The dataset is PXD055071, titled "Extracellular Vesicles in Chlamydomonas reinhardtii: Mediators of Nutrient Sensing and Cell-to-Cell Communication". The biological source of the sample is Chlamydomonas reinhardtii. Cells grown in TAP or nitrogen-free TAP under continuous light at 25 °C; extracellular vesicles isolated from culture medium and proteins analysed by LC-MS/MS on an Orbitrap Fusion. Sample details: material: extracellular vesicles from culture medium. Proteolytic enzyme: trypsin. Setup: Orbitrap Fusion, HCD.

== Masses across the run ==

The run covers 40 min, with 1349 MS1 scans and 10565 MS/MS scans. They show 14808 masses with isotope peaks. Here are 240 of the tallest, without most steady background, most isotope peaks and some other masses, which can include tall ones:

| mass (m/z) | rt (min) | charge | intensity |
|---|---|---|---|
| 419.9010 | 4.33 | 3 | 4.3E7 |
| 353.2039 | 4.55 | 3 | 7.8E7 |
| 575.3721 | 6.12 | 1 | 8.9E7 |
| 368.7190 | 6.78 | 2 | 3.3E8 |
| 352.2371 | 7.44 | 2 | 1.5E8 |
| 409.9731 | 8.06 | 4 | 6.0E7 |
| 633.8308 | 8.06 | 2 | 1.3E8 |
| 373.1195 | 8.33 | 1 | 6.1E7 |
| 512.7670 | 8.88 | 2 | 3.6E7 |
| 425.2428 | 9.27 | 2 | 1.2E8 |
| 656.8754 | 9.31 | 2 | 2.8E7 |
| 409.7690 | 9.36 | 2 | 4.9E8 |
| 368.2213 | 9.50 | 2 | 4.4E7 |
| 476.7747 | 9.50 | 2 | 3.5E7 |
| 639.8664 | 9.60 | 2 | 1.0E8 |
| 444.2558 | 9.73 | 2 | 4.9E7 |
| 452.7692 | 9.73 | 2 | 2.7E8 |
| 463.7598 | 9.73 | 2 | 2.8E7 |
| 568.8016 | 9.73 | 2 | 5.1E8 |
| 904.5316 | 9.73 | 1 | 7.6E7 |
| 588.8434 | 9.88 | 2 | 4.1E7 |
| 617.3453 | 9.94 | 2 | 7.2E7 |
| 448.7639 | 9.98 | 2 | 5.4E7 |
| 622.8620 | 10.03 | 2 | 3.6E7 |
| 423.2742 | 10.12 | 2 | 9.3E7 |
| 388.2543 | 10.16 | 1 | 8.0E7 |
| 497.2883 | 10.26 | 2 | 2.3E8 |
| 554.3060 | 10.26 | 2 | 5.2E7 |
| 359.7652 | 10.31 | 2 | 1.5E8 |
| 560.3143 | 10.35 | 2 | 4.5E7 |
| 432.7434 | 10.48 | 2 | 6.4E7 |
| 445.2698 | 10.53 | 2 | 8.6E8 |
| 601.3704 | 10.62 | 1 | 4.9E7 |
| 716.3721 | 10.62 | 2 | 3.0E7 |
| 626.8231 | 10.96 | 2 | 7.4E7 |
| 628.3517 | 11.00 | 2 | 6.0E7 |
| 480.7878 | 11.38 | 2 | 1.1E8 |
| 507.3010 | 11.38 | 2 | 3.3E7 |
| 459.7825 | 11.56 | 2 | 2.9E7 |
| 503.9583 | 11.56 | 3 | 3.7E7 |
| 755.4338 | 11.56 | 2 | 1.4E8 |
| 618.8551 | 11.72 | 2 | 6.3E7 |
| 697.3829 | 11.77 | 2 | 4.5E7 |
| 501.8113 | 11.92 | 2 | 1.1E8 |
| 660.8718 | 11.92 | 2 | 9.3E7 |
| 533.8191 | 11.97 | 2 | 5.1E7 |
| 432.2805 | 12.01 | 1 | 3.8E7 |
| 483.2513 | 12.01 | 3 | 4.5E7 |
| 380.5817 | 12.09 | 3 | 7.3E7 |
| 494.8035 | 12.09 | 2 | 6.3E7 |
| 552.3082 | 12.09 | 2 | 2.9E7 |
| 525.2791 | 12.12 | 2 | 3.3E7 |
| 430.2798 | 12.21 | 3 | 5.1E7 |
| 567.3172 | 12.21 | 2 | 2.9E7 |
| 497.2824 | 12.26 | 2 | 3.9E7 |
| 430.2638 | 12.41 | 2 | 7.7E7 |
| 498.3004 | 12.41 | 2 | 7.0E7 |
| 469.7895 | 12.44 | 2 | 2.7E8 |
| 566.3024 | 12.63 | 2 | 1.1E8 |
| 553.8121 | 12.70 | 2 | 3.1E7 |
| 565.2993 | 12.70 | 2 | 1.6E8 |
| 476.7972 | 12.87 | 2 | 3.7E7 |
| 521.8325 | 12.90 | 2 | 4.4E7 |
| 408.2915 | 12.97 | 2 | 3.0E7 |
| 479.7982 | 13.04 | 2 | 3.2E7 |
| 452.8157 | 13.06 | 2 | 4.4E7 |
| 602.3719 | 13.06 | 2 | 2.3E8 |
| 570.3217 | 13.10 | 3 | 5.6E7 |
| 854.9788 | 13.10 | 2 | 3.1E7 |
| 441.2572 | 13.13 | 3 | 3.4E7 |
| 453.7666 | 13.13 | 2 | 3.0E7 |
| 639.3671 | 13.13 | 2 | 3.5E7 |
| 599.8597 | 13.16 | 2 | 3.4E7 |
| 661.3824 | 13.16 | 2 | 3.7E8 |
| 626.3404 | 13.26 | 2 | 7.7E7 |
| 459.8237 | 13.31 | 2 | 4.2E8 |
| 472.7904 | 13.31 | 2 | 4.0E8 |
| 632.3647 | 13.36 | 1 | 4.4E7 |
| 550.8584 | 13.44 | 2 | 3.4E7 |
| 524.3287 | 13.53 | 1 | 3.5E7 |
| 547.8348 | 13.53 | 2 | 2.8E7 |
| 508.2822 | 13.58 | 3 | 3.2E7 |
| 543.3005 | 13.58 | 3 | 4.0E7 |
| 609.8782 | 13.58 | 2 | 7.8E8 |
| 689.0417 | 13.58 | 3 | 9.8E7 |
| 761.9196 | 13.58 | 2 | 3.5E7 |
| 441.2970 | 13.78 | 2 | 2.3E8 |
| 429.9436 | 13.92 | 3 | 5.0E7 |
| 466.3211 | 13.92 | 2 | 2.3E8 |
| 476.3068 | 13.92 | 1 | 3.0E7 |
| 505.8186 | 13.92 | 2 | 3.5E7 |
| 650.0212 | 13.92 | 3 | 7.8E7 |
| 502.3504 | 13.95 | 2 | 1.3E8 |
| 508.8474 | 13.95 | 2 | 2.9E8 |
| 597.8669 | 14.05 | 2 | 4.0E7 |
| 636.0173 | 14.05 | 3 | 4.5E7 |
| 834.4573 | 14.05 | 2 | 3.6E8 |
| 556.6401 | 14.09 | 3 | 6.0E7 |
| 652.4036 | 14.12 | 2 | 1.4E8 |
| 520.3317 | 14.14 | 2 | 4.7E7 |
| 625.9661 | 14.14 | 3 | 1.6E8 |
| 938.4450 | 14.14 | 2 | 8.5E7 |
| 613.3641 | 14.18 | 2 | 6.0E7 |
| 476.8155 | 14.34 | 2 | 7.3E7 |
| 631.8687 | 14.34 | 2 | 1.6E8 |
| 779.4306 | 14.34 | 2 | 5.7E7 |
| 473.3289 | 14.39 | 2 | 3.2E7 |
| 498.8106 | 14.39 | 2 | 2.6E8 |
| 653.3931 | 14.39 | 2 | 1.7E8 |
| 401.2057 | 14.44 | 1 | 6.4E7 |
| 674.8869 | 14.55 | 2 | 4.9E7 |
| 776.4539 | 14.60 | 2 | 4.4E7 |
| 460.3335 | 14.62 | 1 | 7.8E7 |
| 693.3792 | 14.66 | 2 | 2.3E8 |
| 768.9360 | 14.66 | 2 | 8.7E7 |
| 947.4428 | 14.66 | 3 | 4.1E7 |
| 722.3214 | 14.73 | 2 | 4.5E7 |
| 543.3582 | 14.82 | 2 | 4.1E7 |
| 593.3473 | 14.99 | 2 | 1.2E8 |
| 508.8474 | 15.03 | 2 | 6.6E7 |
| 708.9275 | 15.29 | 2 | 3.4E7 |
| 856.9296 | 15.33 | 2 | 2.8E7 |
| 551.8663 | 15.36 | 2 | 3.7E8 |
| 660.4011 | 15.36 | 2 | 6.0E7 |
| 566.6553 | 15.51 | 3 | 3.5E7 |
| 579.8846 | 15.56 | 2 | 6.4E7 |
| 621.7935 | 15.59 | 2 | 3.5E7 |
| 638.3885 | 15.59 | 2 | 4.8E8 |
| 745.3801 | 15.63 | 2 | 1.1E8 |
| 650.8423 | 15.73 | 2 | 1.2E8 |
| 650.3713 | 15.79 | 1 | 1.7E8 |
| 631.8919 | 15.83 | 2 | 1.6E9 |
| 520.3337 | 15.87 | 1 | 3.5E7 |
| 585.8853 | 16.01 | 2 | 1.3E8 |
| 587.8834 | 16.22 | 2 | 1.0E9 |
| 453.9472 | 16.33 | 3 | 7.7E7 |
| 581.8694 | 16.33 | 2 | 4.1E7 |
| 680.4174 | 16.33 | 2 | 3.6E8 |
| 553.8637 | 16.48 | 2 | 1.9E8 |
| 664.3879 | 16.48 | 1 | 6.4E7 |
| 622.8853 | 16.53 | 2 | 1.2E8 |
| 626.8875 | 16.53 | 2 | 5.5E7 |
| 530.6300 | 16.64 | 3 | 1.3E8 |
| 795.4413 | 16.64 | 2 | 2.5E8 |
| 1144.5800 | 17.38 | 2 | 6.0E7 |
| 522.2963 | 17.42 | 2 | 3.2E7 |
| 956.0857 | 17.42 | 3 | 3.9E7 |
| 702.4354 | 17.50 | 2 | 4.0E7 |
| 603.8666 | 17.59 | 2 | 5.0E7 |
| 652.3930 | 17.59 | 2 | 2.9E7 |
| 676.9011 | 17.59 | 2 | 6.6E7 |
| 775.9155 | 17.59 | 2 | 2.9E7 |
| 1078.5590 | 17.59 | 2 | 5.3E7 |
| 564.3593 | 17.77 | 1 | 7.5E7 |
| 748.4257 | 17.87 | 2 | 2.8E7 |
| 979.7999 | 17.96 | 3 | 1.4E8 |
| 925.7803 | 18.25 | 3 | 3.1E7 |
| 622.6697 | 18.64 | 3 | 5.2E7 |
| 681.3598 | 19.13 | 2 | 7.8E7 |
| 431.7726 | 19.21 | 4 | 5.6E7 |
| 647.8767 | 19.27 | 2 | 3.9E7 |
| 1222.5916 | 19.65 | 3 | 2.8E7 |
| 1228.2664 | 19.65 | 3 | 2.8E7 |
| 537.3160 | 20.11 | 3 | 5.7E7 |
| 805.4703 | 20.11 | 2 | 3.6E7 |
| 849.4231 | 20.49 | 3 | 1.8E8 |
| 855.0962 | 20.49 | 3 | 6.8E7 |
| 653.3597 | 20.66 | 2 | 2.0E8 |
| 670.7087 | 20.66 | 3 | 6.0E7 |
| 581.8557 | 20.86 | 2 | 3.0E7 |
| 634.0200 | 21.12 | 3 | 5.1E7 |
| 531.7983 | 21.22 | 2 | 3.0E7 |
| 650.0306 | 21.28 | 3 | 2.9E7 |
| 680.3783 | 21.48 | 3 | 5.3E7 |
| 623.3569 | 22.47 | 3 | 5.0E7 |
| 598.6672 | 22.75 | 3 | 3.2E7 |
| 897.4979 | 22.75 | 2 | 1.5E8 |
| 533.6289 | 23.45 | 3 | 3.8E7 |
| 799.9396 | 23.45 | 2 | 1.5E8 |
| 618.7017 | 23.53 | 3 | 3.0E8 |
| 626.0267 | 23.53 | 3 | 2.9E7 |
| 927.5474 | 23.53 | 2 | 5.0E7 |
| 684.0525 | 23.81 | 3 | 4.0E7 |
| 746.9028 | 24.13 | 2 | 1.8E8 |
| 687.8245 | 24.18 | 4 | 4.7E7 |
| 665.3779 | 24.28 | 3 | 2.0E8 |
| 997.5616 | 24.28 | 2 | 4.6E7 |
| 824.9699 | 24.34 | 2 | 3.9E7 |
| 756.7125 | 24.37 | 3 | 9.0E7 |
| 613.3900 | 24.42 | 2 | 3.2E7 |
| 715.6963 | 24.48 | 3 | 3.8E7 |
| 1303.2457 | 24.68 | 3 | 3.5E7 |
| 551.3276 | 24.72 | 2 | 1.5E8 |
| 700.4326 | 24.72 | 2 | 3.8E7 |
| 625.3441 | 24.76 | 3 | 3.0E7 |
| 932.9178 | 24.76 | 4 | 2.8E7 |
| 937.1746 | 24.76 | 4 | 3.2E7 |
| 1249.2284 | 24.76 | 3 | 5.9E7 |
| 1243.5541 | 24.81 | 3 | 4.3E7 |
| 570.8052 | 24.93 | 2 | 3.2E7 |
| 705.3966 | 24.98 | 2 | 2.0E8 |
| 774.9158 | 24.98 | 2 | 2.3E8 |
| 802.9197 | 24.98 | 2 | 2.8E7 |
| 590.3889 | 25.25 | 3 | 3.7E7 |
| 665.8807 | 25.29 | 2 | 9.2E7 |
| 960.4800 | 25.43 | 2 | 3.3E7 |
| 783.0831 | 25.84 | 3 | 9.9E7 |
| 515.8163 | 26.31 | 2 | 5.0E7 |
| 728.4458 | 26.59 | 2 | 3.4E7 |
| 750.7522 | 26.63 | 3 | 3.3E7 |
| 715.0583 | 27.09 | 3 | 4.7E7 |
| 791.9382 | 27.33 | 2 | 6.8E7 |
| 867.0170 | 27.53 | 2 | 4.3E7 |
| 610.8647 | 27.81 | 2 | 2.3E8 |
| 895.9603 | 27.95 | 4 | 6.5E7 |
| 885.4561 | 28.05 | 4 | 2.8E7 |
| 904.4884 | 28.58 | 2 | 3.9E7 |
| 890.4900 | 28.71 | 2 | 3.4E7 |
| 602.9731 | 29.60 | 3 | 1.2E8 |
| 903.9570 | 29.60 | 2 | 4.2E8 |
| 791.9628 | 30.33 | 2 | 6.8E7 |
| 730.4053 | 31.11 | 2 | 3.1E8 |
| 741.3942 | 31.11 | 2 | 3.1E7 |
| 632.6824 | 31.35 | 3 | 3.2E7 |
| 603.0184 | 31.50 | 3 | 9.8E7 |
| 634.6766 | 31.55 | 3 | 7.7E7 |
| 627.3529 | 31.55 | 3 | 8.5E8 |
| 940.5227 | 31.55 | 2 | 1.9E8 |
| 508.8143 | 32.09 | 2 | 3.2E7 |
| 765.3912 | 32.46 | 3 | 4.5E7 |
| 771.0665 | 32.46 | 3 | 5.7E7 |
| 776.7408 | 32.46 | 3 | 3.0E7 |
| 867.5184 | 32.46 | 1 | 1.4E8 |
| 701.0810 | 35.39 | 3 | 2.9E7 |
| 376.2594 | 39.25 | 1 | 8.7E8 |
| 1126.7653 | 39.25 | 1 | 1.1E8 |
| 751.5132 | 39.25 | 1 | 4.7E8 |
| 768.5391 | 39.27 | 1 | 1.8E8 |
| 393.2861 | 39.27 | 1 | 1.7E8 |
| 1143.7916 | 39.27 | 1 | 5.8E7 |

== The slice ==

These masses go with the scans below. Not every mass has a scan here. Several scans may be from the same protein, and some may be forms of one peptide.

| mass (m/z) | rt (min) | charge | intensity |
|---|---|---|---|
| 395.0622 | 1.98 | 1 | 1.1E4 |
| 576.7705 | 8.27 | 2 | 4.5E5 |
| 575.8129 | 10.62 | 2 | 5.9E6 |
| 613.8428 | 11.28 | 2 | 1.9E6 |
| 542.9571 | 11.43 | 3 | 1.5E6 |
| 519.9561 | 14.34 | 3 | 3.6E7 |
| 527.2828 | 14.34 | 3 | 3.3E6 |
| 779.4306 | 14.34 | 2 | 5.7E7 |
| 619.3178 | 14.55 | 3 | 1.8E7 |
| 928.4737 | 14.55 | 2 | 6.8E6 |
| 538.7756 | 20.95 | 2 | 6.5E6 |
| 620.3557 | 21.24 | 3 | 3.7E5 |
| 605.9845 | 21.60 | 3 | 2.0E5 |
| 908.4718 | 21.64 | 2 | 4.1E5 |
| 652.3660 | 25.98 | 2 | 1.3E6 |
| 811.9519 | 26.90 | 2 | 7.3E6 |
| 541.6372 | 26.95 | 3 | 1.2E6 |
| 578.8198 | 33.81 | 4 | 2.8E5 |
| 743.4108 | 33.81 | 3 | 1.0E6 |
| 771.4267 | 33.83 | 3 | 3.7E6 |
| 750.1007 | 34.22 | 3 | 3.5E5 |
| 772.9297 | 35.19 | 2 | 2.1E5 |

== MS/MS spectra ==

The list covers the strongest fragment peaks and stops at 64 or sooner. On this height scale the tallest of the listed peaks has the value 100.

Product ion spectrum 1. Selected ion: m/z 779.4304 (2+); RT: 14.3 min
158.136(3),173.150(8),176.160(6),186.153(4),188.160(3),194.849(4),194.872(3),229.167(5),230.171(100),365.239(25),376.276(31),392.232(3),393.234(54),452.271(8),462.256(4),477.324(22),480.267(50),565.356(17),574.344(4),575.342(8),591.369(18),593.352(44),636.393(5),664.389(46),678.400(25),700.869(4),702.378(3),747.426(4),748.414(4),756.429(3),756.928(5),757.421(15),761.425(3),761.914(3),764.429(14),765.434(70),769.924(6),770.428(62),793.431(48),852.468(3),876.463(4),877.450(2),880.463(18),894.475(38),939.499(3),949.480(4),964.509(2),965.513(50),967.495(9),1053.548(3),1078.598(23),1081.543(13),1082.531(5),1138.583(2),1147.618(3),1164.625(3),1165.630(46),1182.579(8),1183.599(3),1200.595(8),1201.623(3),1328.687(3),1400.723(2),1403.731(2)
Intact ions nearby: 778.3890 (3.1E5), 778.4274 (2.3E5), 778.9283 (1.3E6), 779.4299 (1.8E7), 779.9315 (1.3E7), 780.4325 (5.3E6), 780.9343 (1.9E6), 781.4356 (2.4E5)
Labelled peaks: tag ion (230.171); a1 (365.239); y1 (376.276); b1 (393.234); a2 (452.271); b2-18 (462.256); y2 (477.324); b2 (480.267); a3 (565.356); y3-17 (574.344); b3-18 (575.342); y3 (591.369); b3 (593.352); a4 (636.393); b4 (664.389); y4 (678.400); y5-18 (747.426); y5 (765.434); parent-18^2 (770.428); b5 (793.431); a6 (852.468); y6-18 (876.463); y6-17 (877.450); b6 (880.463); y6 (894.475); a7 (939.499); b7-18 (949.480); y7 (965.513); b7 (967.495); a8 (1053.548); y8 (1078.598); b8 (1081.543); y9-18 (1147.618); y9 (1165.630); b9 (1182.579)
Peptide call: [+229.1629]-YSLAESSNTK[+229.1629] - 0.99

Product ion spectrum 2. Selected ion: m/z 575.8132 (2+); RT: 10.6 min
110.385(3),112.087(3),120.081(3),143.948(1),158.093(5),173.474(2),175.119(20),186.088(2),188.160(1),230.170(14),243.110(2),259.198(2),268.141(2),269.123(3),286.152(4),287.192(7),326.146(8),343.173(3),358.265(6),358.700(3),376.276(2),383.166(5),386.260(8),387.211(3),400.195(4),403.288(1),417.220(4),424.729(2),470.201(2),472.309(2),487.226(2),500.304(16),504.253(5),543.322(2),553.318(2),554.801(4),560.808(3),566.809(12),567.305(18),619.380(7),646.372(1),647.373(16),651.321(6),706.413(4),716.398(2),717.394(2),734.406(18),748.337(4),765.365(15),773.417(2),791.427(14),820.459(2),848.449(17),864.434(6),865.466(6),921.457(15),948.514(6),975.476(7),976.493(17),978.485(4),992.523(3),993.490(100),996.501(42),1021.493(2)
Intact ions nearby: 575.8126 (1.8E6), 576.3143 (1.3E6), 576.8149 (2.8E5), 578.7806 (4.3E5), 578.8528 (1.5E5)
Labelled peaks: Imm-R-17 (112.087); Imm-F (120.081); y1-17 (158.093); y1 (175.119); internal GQ (186.088); tag ion (230.170); internal GGQ (243.110); a1 (259.198); y2-17 (286.152); b1 (287.192); y3-17 (343.173); a2 (358.265); b2 (386.260); y4-17 (400.195); y4 (417.220); a3 (472.309); y5-17 (487.226); b3 (500.304); y5 (504.253); parent-18^2 (566.809); parent-17^2 (567.305); a4 (619.380); b4 (647.373); y6 (651.321); a5 (706.413); b5-18 (716.398); b5 (734.406); y7-17 (748.337); y7 (765.365); b6-18 (773.417); b6 (791.427); b7 (848.449); y8 (864.434)
Peptide call: [+229.1629]-GVNFSGGQR - 0.99

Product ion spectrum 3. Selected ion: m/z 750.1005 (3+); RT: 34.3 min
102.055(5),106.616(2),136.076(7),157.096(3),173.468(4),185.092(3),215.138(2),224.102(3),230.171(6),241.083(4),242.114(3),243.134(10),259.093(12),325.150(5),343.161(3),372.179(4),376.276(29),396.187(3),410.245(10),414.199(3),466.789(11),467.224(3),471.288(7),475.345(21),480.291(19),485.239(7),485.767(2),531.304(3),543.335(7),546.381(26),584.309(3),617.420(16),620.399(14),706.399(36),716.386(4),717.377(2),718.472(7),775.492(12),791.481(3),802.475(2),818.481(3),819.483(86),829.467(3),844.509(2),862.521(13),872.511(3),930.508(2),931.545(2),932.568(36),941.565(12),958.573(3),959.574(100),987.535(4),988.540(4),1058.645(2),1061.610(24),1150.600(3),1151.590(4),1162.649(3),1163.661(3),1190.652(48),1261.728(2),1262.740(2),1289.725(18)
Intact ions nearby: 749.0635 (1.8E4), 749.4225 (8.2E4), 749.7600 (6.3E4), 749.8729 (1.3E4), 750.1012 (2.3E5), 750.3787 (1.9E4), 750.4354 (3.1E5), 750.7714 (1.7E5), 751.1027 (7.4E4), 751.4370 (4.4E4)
Labelled peaks: Imm-E (102.055); Imm-Y (136.076); internal PS-28 (157.096); internal PS (185.092); internal LE-28 (215.138); internal PSG-18 (224.102); tag ion (230.171); internal EE-18 (241.083); internal PSG (242.114); internal LE (243.134); internal EE (259.093); internal PSGT (343.161); internal LEE (372.179); y1 (376.276); internal PSGTA (414.199); y8-18^2 (471.288); y2 (475.345); y8^2 (480.291); internal PSGTAA (485.239); b3 (543.335); y3 (546.381); y4 (617.420); b4 (706.399); y5 (718.472); y6 (775.492); b5 (819.483); y7-18 (844.509); y7 (862.521); b6 (932.568); y8-18 (941.565); y8 (959.574); y9 (1058.645); b7 (1061.610); b8 (1190.652); a9 (1261.728); a9 M+1 (1262.740); b9 (1289.725)
Peptide call: [+229.1629]-LEAYLLEEVPSGTAAVK[+229.1629] - 0.99

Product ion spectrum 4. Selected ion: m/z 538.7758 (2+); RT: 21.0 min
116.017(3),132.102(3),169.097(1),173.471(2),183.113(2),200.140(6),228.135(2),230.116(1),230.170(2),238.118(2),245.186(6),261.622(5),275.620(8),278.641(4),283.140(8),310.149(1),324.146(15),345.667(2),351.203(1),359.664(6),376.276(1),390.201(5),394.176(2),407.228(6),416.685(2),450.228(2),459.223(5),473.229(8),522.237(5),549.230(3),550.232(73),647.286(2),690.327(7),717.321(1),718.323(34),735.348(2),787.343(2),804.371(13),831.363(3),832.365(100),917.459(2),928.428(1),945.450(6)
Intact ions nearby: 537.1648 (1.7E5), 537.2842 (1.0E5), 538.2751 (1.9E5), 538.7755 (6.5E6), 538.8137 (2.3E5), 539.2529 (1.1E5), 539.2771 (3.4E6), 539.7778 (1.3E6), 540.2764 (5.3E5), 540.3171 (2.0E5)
Labelled peaks: y1 (132.102); internal PA (169.097); internal NI-28 (200.140); internal NI (228.135); tag ion (230.170); y2 (245.186); internal PAN (283.140); b1 (390.201); a2 (522.237); b2 (550.232); b3 (647.286); a4 (690.327); b4 (718.323); a5 (804.371); b5 (832.365); a6 (917.459); b6-17 (928.428); b6 (945.450)
Peptide call: [+229.1629]-C[+57.0215]C[+57.0215]PANII - 0.95

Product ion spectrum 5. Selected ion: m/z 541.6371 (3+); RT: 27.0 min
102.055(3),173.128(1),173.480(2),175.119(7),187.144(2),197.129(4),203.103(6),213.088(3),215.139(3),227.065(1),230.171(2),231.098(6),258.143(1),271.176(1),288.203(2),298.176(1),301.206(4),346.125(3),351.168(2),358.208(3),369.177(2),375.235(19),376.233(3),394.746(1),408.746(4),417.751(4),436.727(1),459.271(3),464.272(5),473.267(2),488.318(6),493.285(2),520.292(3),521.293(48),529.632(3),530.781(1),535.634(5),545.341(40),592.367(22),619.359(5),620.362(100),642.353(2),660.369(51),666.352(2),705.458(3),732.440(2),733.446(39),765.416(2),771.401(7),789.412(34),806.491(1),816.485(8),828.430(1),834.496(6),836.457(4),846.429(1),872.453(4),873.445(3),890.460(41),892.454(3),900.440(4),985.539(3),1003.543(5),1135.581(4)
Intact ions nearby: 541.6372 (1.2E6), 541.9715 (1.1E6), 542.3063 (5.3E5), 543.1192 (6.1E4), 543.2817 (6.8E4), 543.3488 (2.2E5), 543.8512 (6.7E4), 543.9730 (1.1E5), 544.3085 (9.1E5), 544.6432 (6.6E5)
Labelled peaks: Imm-E (102.055); y1 (175.119); internal LT-28 (187.144); internal LT-18 (197.129); internal TE-28 (203.103); internal TE-18 (213.088); internal LT (215.139); tag ion (230.171); internal TE (231.098); internal GIS (258.143); y2-17 (271.176); y2 (288.203); b1 (301.206); internal TED (346.125); y3-17 (358.208); y3 (375.235); y8-18^2 (436.727); b2 (464.272); y4 (488.318); b3 (521.293); parent-18^3 (535.634); y5 (545.341); a4 (592.367); b4 (620.362); y6-18 (642.353); y6 (660.369); b5 (733.446); y7-18 (771.401); y7 (789.412); b6-18 (816.485); b6 (834.496); y8-18 (872.453); y8 (890.460); y9-18 (985.539); y9 (1003.543); b9 (1135.581)
Peptide call: [+229.1629]-AYGVLTEDGISLR - 0.99

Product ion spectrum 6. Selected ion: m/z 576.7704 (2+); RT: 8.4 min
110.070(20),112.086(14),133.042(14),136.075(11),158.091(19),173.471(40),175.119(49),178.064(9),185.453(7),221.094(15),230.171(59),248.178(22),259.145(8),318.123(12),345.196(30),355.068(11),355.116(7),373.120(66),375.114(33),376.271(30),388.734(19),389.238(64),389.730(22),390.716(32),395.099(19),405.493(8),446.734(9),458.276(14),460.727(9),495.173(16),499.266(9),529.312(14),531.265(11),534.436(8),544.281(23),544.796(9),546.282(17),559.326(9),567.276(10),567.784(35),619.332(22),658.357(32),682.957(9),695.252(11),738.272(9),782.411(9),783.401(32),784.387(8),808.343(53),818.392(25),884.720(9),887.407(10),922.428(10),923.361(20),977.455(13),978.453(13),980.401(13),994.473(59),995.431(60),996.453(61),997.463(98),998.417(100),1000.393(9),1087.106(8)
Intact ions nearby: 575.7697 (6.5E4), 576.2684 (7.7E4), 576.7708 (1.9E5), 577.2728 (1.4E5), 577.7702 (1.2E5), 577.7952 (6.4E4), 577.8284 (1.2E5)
Labelled peaks: Imm-R-17 (112.086); Imm-C(cam) (133.042); y1-17 (158.091); y1 (175.119); tag ion (230.171); y2-17 (318.123); b1 (345.196); b2 (458.276); y3 (495.173); b3 (529.312); b4 (658.357); y5 (695.252); y6 (808.343); b5 (818.392)
Peptide call: [+229.1629]-DIAEC[+57.0215]C[+57.0215]R - 0.98

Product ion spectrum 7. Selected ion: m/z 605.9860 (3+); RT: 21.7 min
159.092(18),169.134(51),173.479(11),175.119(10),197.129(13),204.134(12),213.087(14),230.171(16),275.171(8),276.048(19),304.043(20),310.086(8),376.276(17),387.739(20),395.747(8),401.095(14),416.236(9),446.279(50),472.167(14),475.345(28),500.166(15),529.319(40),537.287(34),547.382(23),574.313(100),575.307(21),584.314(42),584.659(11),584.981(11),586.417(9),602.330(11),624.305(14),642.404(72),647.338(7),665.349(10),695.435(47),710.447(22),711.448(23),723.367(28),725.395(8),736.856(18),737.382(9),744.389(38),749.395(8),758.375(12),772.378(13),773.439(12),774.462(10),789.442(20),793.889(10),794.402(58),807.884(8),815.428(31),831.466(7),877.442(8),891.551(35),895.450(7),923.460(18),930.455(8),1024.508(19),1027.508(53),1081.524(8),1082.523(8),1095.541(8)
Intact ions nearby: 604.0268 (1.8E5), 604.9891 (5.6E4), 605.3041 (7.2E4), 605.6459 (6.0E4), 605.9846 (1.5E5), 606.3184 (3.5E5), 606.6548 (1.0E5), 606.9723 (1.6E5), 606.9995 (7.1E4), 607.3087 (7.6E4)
Labelled peaks: y1 (175.119); tag ion (230.171); b2 (416.236); b3 (529.319); b4 (642.404); y5 (647.338); y6 (744.389); b5 (789.442); y7 (815.428); y8 (930.455); y9 (1027.508)
Peptide call: [+229.1629]-GELLM[+15.9949]PDAPETIER - 0.99

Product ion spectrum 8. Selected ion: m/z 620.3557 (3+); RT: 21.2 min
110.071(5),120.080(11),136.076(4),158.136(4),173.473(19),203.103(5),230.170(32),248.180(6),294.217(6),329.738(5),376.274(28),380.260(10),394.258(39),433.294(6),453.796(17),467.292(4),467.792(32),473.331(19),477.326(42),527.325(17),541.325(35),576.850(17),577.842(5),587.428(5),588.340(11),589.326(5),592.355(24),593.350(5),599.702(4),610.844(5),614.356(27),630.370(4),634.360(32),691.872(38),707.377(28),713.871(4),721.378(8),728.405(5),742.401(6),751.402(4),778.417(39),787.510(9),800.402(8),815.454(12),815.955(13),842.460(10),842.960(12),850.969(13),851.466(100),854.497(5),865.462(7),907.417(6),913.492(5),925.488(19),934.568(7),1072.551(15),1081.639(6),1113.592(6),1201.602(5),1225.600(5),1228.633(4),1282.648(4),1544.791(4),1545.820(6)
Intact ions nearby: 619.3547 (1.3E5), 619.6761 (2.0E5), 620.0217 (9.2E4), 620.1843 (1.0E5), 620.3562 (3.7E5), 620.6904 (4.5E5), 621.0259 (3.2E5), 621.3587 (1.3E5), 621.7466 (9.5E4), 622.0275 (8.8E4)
Labelled peaks: Imm-F (120.080); tag ion (230.170); b1^2 (294.217); b2^2 (329.738); y1 (376.274); b3^2 (394.258); b4^2 (467.792); y2 (477.326); b5^2 (541.325); b6^2 (576.850); b1 (587.428); y3 (592.355); parent-18^3 (614.356); b7^2 (634.360); b8^2 (691.872); y4 (707.377); b9^2 (742.401); y5 (778.417); b3 (787.510); y6 (925.488); b4 (934.568); y7 (1072.551); b5 (1081.639); y8 (1201.602)
Peptide call: [+229.1629]-K[+229.1629]AEFFADDTK[+229.1629] - 0.99

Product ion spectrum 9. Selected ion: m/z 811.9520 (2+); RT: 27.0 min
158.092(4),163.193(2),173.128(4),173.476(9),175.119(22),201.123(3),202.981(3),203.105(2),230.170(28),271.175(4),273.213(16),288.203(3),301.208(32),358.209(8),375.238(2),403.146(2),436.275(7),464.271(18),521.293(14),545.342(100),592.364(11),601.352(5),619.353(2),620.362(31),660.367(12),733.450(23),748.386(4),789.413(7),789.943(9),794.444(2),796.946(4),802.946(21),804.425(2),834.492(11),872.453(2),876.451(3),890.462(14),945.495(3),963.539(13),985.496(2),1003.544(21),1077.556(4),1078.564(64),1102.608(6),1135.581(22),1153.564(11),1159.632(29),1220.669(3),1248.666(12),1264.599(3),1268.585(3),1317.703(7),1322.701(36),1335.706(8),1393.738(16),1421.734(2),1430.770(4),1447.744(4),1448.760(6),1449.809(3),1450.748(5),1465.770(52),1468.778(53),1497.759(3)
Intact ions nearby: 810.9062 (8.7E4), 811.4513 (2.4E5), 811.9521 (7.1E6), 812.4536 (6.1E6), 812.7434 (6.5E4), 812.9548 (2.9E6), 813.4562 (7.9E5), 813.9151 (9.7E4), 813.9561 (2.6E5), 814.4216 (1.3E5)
The same neutral mass as scan 5, at another charge and at about the same time. Shared peaks include that scan's y1, y2, y3, y5, y6, y7, y8 and y9.
Labelled peaks: y1-17 (158.092); internal IS-28 (173.128); y1 (175.119); internal IS (201.123); tag ion (230.170); y2-17 (271.175); a1 (273.213); y2 (288.203); b1 (301.208); y3-17 (358.209); y3 (375.238); internal TEDG (403.146); a2 (436.275); b2 (464.271); b3 (521.293); y5 (545.342); a4 (592.364); b4 (620.362); y6 (660.367); b5 (733.450); y7 (789.413); parent-18^2 (802.946); b6 (834.492); y8-18 (872.453); y8 (890.462); b7 (963.539); y9 (1003.544); b8 (1078.564); y10 (1102.608); b9 (1135.581); y11 (1159.632); a10 (1220.669); b10 (1248.666); b11-18 (1317.703); y12 (1322.701); b11 (1335.706); b12-18 (1430.770)
Peptide call: [+229.1629]-AYGVLTEDGISLR - 0.99

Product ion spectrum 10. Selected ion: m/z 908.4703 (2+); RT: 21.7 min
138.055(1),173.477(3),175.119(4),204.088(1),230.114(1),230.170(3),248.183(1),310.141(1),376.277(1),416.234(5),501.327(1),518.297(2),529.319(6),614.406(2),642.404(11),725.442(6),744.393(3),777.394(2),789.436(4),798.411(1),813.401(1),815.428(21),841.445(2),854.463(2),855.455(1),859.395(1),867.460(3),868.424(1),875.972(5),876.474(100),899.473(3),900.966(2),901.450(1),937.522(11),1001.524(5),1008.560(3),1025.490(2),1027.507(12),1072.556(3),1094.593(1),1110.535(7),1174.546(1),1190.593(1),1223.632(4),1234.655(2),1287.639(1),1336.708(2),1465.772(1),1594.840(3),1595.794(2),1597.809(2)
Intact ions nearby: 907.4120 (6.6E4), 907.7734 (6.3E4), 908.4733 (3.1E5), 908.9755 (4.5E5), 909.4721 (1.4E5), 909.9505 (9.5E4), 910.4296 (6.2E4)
The same neutral mass as scan 7, in a different charge state and at about the same time. The peaks in common include scan 7's b2, b3, b4, b5, y1, y6, y7 and y9.
Labelled peaks: y1 (175.119); tag ion (230.170); b2 (416.234); a3 (501.327); y4 (518.297); b3 (529.319); a4 (614.406); b4 (642.404); b5-64 (725.442); y6 (744.393); b5 (789.436); y7-17 (798.411); y7 (815.428); parent-64^2 (876.474); parent-18^2 (899.473); b7-64 (937.522); b7 (1001.524); b8-64 (1008.560); y9 (1027.507); b8 (1072.556); y10 (1174.546); y11-64 (1223.632); b10-64 (1234.655); y11 (1287.639); y12-64 (1336.708)
Peptide call: [+229.1629]-GELLM[+15.9949]PDAPETIER - 0.99

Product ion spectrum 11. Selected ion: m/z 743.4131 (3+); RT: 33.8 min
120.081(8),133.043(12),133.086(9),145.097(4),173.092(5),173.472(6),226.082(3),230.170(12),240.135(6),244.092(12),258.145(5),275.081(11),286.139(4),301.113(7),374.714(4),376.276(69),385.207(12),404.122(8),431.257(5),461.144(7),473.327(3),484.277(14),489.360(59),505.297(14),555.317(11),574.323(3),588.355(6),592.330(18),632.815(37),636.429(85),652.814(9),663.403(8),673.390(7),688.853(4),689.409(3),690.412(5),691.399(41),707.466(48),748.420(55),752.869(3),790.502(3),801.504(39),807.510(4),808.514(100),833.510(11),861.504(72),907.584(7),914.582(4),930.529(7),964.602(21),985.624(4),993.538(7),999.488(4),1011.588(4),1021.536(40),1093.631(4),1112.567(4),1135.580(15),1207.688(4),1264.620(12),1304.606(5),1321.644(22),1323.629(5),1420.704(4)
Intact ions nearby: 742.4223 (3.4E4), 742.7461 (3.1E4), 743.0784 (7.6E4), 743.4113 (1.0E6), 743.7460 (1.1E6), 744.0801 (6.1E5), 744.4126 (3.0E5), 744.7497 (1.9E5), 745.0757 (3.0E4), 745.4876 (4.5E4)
Labelled peaks: Imm-F (120.081); Imm-C(cam) (133.043); internal TA-28 (145.097); internal TA (173.092); internal NE-18 (226.082); tag ion (230.170); internal GVT-18 (240.135); internal NE (244.092); internal GVT (258.145); internal C[+57.0215]N (275.081); internal EGV (286.139); internal NEG (301.113); y1 (376.276); internal C[+57.0215]NE (404.122); internal C[+57.0215]NEG (461.144); y2 (489.360); b2 (505.297); b3-18 (574.323); b3 (592.330); y3 (636.429); a4 (663.403); b4-18 (673.390); b4 (691.399); y4 (707.466); b5 (748.420); y5-18 (790.502); y5 (808.514); a6 (833.510); b6 (861.504); y6 (907.584); y7 (964.602); a7 (993.538); b7 (1021.536); b8 (1135.580); y9 (1207.688); b9 (1264.620); b10-17 (1304.606); b10 (1321.644); b11 (1420.704)
Peptide call: [+229.1629]-FQSVGLC[+57.0215]NEGVTAFLK[+229.1629] - 0.99

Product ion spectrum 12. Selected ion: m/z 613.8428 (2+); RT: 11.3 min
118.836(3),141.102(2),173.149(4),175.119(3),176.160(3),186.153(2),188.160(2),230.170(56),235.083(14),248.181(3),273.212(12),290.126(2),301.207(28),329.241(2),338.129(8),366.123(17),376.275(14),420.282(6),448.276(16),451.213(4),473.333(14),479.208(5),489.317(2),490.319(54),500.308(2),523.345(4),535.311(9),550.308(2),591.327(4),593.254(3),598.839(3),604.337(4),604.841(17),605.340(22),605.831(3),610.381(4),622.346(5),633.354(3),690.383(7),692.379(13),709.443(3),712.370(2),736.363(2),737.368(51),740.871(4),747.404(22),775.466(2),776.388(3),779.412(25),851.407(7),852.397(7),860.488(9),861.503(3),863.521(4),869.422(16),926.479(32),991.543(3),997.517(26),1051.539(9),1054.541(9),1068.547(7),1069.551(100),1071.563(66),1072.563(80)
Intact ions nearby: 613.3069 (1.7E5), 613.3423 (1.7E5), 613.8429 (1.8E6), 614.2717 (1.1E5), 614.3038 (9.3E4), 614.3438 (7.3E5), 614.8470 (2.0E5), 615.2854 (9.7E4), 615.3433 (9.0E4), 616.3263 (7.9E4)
Labelled peaks: tag ion (230.170); a1 (273.212); b1 (301.207); y1 (376.275); a2 (420.282); b2 (448.276); y2 (490.319); b3 (535.311); parent-18^2 (604.841); parent-18^2 M+1 (605.340); b4 (622.346); y4 (692.379); b5 (737.368); y5 (779.412); b6 (851.407); y6 (926.479)
Peptide call: [+229.1629]-AFSSDNK[+229.1629] - 0.99

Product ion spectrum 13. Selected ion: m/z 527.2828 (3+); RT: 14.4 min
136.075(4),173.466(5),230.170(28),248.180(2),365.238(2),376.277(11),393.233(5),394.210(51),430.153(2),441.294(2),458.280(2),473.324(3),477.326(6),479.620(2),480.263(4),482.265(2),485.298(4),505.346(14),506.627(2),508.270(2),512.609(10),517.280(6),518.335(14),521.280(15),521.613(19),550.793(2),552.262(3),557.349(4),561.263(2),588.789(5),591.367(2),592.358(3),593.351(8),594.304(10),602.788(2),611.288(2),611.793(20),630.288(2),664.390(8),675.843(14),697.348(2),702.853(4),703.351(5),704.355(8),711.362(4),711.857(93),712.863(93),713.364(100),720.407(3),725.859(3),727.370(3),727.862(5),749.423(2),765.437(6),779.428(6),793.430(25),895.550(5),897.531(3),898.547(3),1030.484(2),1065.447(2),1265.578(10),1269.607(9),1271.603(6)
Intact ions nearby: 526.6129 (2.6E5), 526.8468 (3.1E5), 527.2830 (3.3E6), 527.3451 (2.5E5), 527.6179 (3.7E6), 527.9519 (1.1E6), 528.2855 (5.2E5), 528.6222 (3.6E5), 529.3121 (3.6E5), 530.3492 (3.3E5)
Labelled peaks: Imm-Y (136.075); tag ion (230.170); a1 (365.238); y1 (376.277); b1 (393.233); y2 (477.326); b2 (480.263); parent-18^3 (521.280); parent-17^3 (521.613); y8^2 (550.793); y3 (591.367); b3 (593.351); y9^2 (594.304); b4 (664.390); y5 (765.437)
Peptide call: [+229.1629]-YSLAESSNTK[+229.1629], carrying a sodium ion in place of a proton (+21.982 Da) at an undetermined site - 0.40

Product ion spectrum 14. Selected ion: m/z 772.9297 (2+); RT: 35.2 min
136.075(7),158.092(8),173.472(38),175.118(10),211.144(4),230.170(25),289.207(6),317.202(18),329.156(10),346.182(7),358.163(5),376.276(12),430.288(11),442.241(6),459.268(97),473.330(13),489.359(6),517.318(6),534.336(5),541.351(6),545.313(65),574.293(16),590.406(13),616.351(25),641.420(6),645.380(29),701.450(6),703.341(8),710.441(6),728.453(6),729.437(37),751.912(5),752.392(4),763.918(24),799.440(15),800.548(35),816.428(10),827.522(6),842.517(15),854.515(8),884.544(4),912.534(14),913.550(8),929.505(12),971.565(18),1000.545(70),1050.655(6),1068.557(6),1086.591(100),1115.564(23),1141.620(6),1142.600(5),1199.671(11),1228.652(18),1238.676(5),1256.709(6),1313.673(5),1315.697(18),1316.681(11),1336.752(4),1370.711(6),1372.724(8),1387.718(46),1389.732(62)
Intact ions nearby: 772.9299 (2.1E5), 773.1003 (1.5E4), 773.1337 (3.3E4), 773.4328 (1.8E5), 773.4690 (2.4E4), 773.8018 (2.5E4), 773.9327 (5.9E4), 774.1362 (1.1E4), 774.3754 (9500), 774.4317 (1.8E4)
Labelled peaks: y1-17 (158.092); y1 (175.118); tag ion (230.170); a1 (289.207); b1 (317.202); y4-17 (329.156); y4 (346.182); internal LED (358.163); b2 (430.288); y5-17 (442.241); y5 (459.268); a3 (517.318); b3 (545.313); y6 (574.293); b4 (616.351); y7 (703.341); b5 (729.437); parent-18^2 (763.918); y8 (816.428); b6 (842.517); y9 (929.505); b7 (971.565); y10 (1000.545); b8 (1086.591); y11 (1115.564); b9 (1199.671); y12 (1228.652); b10-18 (1238.676); b10 (1256.709)
Peptide call: [+229.1629]-SLDALLEDLGGGR - 0.99

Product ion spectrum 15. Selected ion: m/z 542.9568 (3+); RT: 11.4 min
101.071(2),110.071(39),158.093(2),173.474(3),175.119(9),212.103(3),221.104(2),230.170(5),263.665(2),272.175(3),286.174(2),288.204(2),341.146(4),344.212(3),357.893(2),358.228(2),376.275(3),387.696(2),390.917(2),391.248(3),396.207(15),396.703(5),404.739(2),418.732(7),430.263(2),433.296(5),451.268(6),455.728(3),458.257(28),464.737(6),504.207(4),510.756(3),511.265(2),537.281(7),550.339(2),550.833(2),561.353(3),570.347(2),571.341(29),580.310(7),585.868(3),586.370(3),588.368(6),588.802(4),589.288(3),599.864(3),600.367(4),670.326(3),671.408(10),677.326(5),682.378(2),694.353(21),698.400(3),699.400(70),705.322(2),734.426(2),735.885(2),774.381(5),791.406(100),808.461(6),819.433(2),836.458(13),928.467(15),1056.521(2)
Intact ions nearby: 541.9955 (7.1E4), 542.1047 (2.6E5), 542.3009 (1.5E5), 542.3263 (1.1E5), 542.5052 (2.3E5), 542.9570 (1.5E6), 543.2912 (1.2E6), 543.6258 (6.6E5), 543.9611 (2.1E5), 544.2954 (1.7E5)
Labelled peaks: Imm-Q (101.071); Imm-H (110.071); y1-17 (158.093); y1 (175.119); internal PN (212.103); tag ion (230.170); y2 (288.204); internal PNE (341.146); b1 (344.212); y6-17^2 (387.696); y6^2 (396.207); b5^2 (418.732); a2 (430.263); y3 (451.268); y7-18^2 (455.728); b2 (458.257); y7^2 (464.737); internal PNEY (504.207); parent-17^3 (537.281); b3 (571.341); y4 (580.310); b8^2 (588.802); a4 (671.408); y5-17 (677.326); b4-17 (682.378); y5 (694.353); b4 (699.400); y6-17 (774.381); y6 (791.406); a5 (808.461); b5-17 (819.433); b5 (836.458); y7 (928.467); y8 (1056.521)
Peptide call: [+229.1629]-NNLQHPNEYIR - 0.99

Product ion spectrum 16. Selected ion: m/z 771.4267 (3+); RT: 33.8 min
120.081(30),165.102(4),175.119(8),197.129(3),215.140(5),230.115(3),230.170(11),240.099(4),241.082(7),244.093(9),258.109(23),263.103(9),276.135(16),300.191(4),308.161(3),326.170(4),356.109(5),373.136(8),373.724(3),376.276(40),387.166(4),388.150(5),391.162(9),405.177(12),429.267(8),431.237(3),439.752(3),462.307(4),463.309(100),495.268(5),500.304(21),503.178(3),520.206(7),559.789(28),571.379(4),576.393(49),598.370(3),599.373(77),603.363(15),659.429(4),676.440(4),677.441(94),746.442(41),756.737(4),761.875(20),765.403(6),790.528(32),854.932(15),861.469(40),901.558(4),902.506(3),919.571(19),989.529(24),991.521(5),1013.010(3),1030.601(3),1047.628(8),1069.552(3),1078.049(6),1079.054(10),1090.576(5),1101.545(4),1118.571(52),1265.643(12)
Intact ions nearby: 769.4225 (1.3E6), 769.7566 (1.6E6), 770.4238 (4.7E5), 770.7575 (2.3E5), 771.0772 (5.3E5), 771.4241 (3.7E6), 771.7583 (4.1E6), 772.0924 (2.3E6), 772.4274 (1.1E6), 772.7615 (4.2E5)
Labelled peaks: Imm-F (120.081); internal IT-18 (197.129); internal IT (215.140); internal QE-28 (230.115); tag ion (230.170); internal QE-18 (240.099); internal DQ (244.093); internal QE (258.109); internal FD (263.103); internal FQ (276.135); internal DQE (373.136); y1 (376.276); internal QEF-18 (387.166); internal FDQ (391.162); internal QEF (405.177); b2 (429.267); y2 (463.309); b3 (500.304); internal FDQE (520.206); a4 (571.379); y3 (576.393); b4 (599.373); y4-18 (659.429); y4 (677.441); b5 (746.442); y5 (790.528); b6 (861.469); y6-18 (901.558); y6 (919.571); b7 (989.529); y7-17 (1030.601); y7 (1047.628); a8 (1090.576); b8-17 (1101.545); b8 (1118.571); b9 (1265.643)
Peptide call: [+229.1629]-AQAVFDQEFQEITLSK[+229.1629] - 0.99

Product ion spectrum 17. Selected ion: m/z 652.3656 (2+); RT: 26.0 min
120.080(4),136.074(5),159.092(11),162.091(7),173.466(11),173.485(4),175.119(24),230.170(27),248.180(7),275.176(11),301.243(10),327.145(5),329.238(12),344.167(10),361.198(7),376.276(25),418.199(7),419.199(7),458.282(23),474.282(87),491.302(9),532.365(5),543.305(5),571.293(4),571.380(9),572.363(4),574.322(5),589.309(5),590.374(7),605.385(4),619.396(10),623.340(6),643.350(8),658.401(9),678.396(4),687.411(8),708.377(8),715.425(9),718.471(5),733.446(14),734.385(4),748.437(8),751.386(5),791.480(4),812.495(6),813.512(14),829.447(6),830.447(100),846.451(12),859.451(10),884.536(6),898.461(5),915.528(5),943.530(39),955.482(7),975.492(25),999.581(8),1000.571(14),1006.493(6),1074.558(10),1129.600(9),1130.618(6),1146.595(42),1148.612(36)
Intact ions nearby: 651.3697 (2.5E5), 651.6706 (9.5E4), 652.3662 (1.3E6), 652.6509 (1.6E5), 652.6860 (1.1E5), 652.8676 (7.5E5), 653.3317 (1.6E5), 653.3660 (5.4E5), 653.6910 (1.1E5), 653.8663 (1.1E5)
Labelled peaks: Imm-W (159.092); y1 (175.119); tag ion (230.170); a1 (301.243); b1 (329.238); y2-17 (344.167); y2 (361.198); b2 (458.282); y3 (474.282); y4 (589.309); b4 (658.401); b5 (715.425); b6 (830.447); y7 (846.451); b7 (943.530); y8 (975.492); b8 (1129.600)
Peptide call: [+229.1629]-VEISGN[+0.9840]LWR - 0.99

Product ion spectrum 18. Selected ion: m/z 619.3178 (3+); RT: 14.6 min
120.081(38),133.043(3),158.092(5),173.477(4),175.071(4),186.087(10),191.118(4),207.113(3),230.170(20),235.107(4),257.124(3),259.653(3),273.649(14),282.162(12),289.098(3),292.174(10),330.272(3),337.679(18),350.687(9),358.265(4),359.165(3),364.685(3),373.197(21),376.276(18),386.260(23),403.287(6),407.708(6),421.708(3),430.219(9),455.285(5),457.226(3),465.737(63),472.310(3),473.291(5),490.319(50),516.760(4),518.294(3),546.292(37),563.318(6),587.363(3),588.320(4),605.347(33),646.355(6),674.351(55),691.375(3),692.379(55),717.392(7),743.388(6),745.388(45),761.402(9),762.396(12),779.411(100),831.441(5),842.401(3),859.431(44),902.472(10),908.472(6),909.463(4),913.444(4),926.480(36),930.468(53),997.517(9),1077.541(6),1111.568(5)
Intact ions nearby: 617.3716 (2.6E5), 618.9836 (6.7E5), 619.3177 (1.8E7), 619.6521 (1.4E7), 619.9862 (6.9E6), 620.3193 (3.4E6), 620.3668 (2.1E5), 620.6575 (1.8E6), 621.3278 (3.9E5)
Against scan 12, the neutral mass is about 629.26 Da heavier. The peaks in common include scan 12's y1, y2, y4, y5 and y6. Moved by the same mass: that scan's b1 to 930.468 (b7 here), b2 to 1077.541 (b8 here).
Labelled peaks: Imm-F (120.081); Imm-C(cam) (133.043); internal AN-28 (158.092); internal SS (175.071); internal AN (186.087); internal FS-28 (207.113); tag ion (230.170); internal FS (235.107); internal ANA (257.124); internal C[+57.0215]Q (289.098); a2 (358.265); y1 (376.276); b2 (386.260); y2-18 (472.310); y2-17 (473.291); y2 (490.319); a3 (518.294); b3 (546.292); y3-17 (588.320); y3 (605.347); a4 (646.355); b4 (674.351); y4 (692.379); a5 (717.392); b5 (745.388); y5-18 (761.402); y5 (779.411); a6 (831.441); b6-17 (842.401); b6 (859.431); a7 (902.472); y6-18 (908.472); b7-17 (913.444); y6 (926.480); b7 (930.468); y7 (997.517); b8 (1077.541); y8 (1111.568)
Peptide call: [+229.1629]-GVC[+57.0215]QANAFSSDNK[+229.1629] - 0.99

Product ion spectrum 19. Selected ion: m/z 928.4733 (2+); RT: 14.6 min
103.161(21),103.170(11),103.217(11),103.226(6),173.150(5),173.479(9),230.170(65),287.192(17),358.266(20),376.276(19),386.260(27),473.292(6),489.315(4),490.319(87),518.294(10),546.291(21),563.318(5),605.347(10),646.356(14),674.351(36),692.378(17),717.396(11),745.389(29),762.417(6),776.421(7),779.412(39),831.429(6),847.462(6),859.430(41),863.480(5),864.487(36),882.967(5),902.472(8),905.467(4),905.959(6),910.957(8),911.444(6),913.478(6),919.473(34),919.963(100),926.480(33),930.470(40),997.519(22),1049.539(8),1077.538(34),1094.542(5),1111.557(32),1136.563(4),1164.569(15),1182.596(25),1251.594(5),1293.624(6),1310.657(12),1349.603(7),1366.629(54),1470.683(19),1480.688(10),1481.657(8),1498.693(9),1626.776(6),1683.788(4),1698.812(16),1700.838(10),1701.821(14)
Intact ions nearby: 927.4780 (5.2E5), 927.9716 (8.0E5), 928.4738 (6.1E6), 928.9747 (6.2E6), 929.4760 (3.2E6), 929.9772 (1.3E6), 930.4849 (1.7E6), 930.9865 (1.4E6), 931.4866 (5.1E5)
The same neutral mass as scan 18, in a different charge state and at about the same time. Recurring here: that scan's y1, y2, y3, y4, y5, y6, y7 and y8.
Labelled peaks: tag ion (230.170); b1 (287.192); a2 (358.266); y1 (376.276); b2 (386.260); y2-17 (473.292); y2 (490.319); a3 (518.294); b3 (546.291); y3 (605.347); a4 (646.356); b4 (674.351); y4 (692.378); a5 (717.396); b5 (745.389); y5 (779.412); b6 (859.430); a7 (902.472); parent-18^2 (919.473); parent-17^2 (919.963); y6 (926.480); b7 (930.470); y7 (997.519); a8 (1049.539); b8 (1077.538); y8-17 (1094.542); y8 (1111.557); b9 (1164.569); y9 (1182.596); b10 (1251.594); y10-17 (1293.624); y10 (1310.657); b11-17 (1349.603); b11 (1366.629); y11 (1470.683)
Peptide call: [+229.1629]-GVC[+57.0215]QANAFSSDNK[+229.1629] - 0.99

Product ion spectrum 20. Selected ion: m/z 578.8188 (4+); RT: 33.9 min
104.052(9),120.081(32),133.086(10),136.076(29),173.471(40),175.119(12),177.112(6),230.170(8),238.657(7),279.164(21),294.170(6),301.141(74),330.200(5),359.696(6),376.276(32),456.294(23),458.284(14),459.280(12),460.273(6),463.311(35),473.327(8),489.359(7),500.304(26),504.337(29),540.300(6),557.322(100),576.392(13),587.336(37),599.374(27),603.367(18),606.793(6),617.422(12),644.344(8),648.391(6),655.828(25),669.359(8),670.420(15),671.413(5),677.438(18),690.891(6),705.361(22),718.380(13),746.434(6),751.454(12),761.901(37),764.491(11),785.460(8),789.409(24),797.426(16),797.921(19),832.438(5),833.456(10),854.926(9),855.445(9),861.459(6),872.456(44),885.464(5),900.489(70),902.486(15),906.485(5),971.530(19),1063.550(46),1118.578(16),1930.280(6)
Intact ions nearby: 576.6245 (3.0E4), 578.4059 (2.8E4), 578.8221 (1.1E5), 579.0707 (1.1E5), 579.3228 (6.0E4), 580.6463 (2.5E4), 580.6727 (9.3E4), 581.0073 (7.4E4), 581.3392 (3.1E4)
Same neutral mass as scan 16, at another charge and at about the same time. Recurring here: scan 16's b4, b5, b6, b8, y1, y2, y3 and y4.
Labelled peaks: Imm-F (120.081); tag ion (230.170); y1 (376.276); y2 (463.311); b3 (500.304); y3 (576.392); b4 (599.374); y4 (677.438); b5 (746.434); b6 (861.459); b7-18 (971.530); b8 (1118.578)
Peptide call: [+229.1629]-AQAVFDQEFQEITLSK[+229.1629] - 0.99

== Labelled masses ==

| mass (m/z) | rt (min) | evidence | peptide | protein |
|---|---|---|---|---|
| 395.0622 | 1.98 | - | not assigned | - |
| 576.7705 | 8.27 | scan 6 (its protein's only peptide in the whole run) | [+229.1629]-DIAEC[+57.0215]C[+57.0215]R | Adenosine kinase (A0A2K3DZ72) (rests on one peptide) |
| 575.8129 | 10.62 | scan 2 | [+229.1629]-GVNFSGGQR | ABC transporter, multidrug resistance associated protein (A0A2K3E226) |
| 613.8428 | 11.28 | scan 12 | [+229.1629]-AFSSDNK[+229.1629] | Pherophorin domain-containing protein (A0A2K3DB82) |
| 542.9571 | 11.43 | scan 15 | [+229.1629]-NNLQHPNEYIR | Coatomer subunit beta (A0A2K3DTG4) |
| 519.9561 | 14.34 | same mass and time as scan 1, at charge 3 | [+229.1629]-YSLAESSNTK[+229.1629] | Pherophorin domain-containing protein (A0A2K3DB82) |
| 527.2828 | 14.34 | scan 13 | [+229.1629]-YSLAESSNTK[+229.1629] with a sodium ion in place of a proton (+21.982 Da) (unlocalised) (only a guess) | Pherophorin domain-containing protein (A0A2K3DB82), if the peptide is right |
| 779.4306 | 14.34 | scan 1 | [+229.1629]-YSLAESSNTK[+229.1629] | Pherophorin domain-containing protein (A0A2K3DB82) |
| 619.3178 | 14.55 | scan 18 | [+229.1629]-GVC[+57.0215]QANAFSSDNK[+229.1629] | Pherophorin domain-containing protein (A0A2K3DB82) |
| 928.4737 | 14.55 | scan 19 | [+229.1629]-GVC[+57.0215]QANAFSSDNK[+229.1629] | Pherophorin domain-containing protein (A0A2K3DB82) |
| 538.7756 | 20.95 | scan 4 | [+229.1629]-C[+57.0215]C[+57.0215]PANII | Pherophorin domain-containing protein (A0A2K3DB82) |
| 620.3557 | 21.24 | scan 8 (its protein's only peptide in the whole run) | [+229.1629]-K[+229.1629]AEFFADDTK[+229.1629] | Pherophorin-C6 protein (Q3HTK1) (rests on one peptide) |
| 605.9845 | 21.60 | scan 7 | [+229.1629]-GELLM[+15.9949]PDAPETIER | Coatomer subunit beta (A0A2K3DTG4) |
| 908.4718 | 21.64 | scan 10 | [+229.1629]-GELLM[+15.9949]PDAPETIER | Coatomer subunit beta (A0A2K3DTG4) |
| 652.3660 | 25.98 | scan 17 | [+229.1629]-VEISGN[+0.9840]LWR | Pherophorin domain-containing protein (A0A2K3DB82) |
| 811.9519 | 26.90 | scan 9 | [+229.1629]-AYGVLTEDGISLR | thioredoxin peroxidase |
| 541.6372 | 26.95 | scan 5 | [+229.1629]-AYGVLTEDGISLR | thioredoxin peroxidase |
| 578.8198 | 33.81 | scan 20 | [+229.1629]-AQAVFDQEFQEITLSK[+229.1629] | thioredoxin peroxidase |
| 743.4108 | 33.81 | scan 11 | [+229.1629]-FQSVGLC[+57.0215]NEGVTAFLK[+229.1629] | Intraflagellar transport protein 121 (A8JFR3) |
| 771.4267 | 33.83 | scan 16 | [+229.1629]-AQAVFDQEFQEITLSK[+229.1629] | thioredoxin peroxidase |
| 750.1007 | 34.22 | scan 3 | [+229.1629]-LEAYLLEEVPSGTAAVK[+229.1629] | ABC transporter, multidrug resistance associated protein (A0A2K3E226) |
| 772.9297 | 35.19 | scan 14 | [+229.1629]-SLDALLEDLGGGR | Intraflagellar transport protein 121 (A8JFR3) |

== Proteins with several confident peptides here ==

- Scans 1, 4, 12, 17, 18 and 19: 5 peptides of Pherophorin domain-containing protein (CHLRE_10g451752v5, A0A2K3DB82). These scans cover residues 117-125, 185-194 and 534-553 of its 553 residues. Scan 13 may belong here too.
- Scans 2 and 3: 2 peptides of ABC transporter, multidrug resistance associated protein (CHLRE_02g097800v5, A0A2K3E226). These scans cover residues 392-408 and 538-546 of its 1325 residues.
- Scans 5, 9, 16 and 20: 2 peptides of Peroxiredoxin (thioredoxin peroxidase, Q9FE86). These scans cover residues 55-70 and 152-164 of its 235 residues.
- Scans 7, 10 and 15: 2 peptides of Coatomer subunit beta (CHLRE_04g217921v5, A0A2K3DTG4). These scans cover residues 105-115 and 166-179 of its 966 residues.
- Scans 11 and 14: 2 peptides of Intraflagellar transport protein 121 (CHLRE_11g475000v5, A8JFR3). These scans cover residues 855-870 and 1142-1154 of its 1224 residues.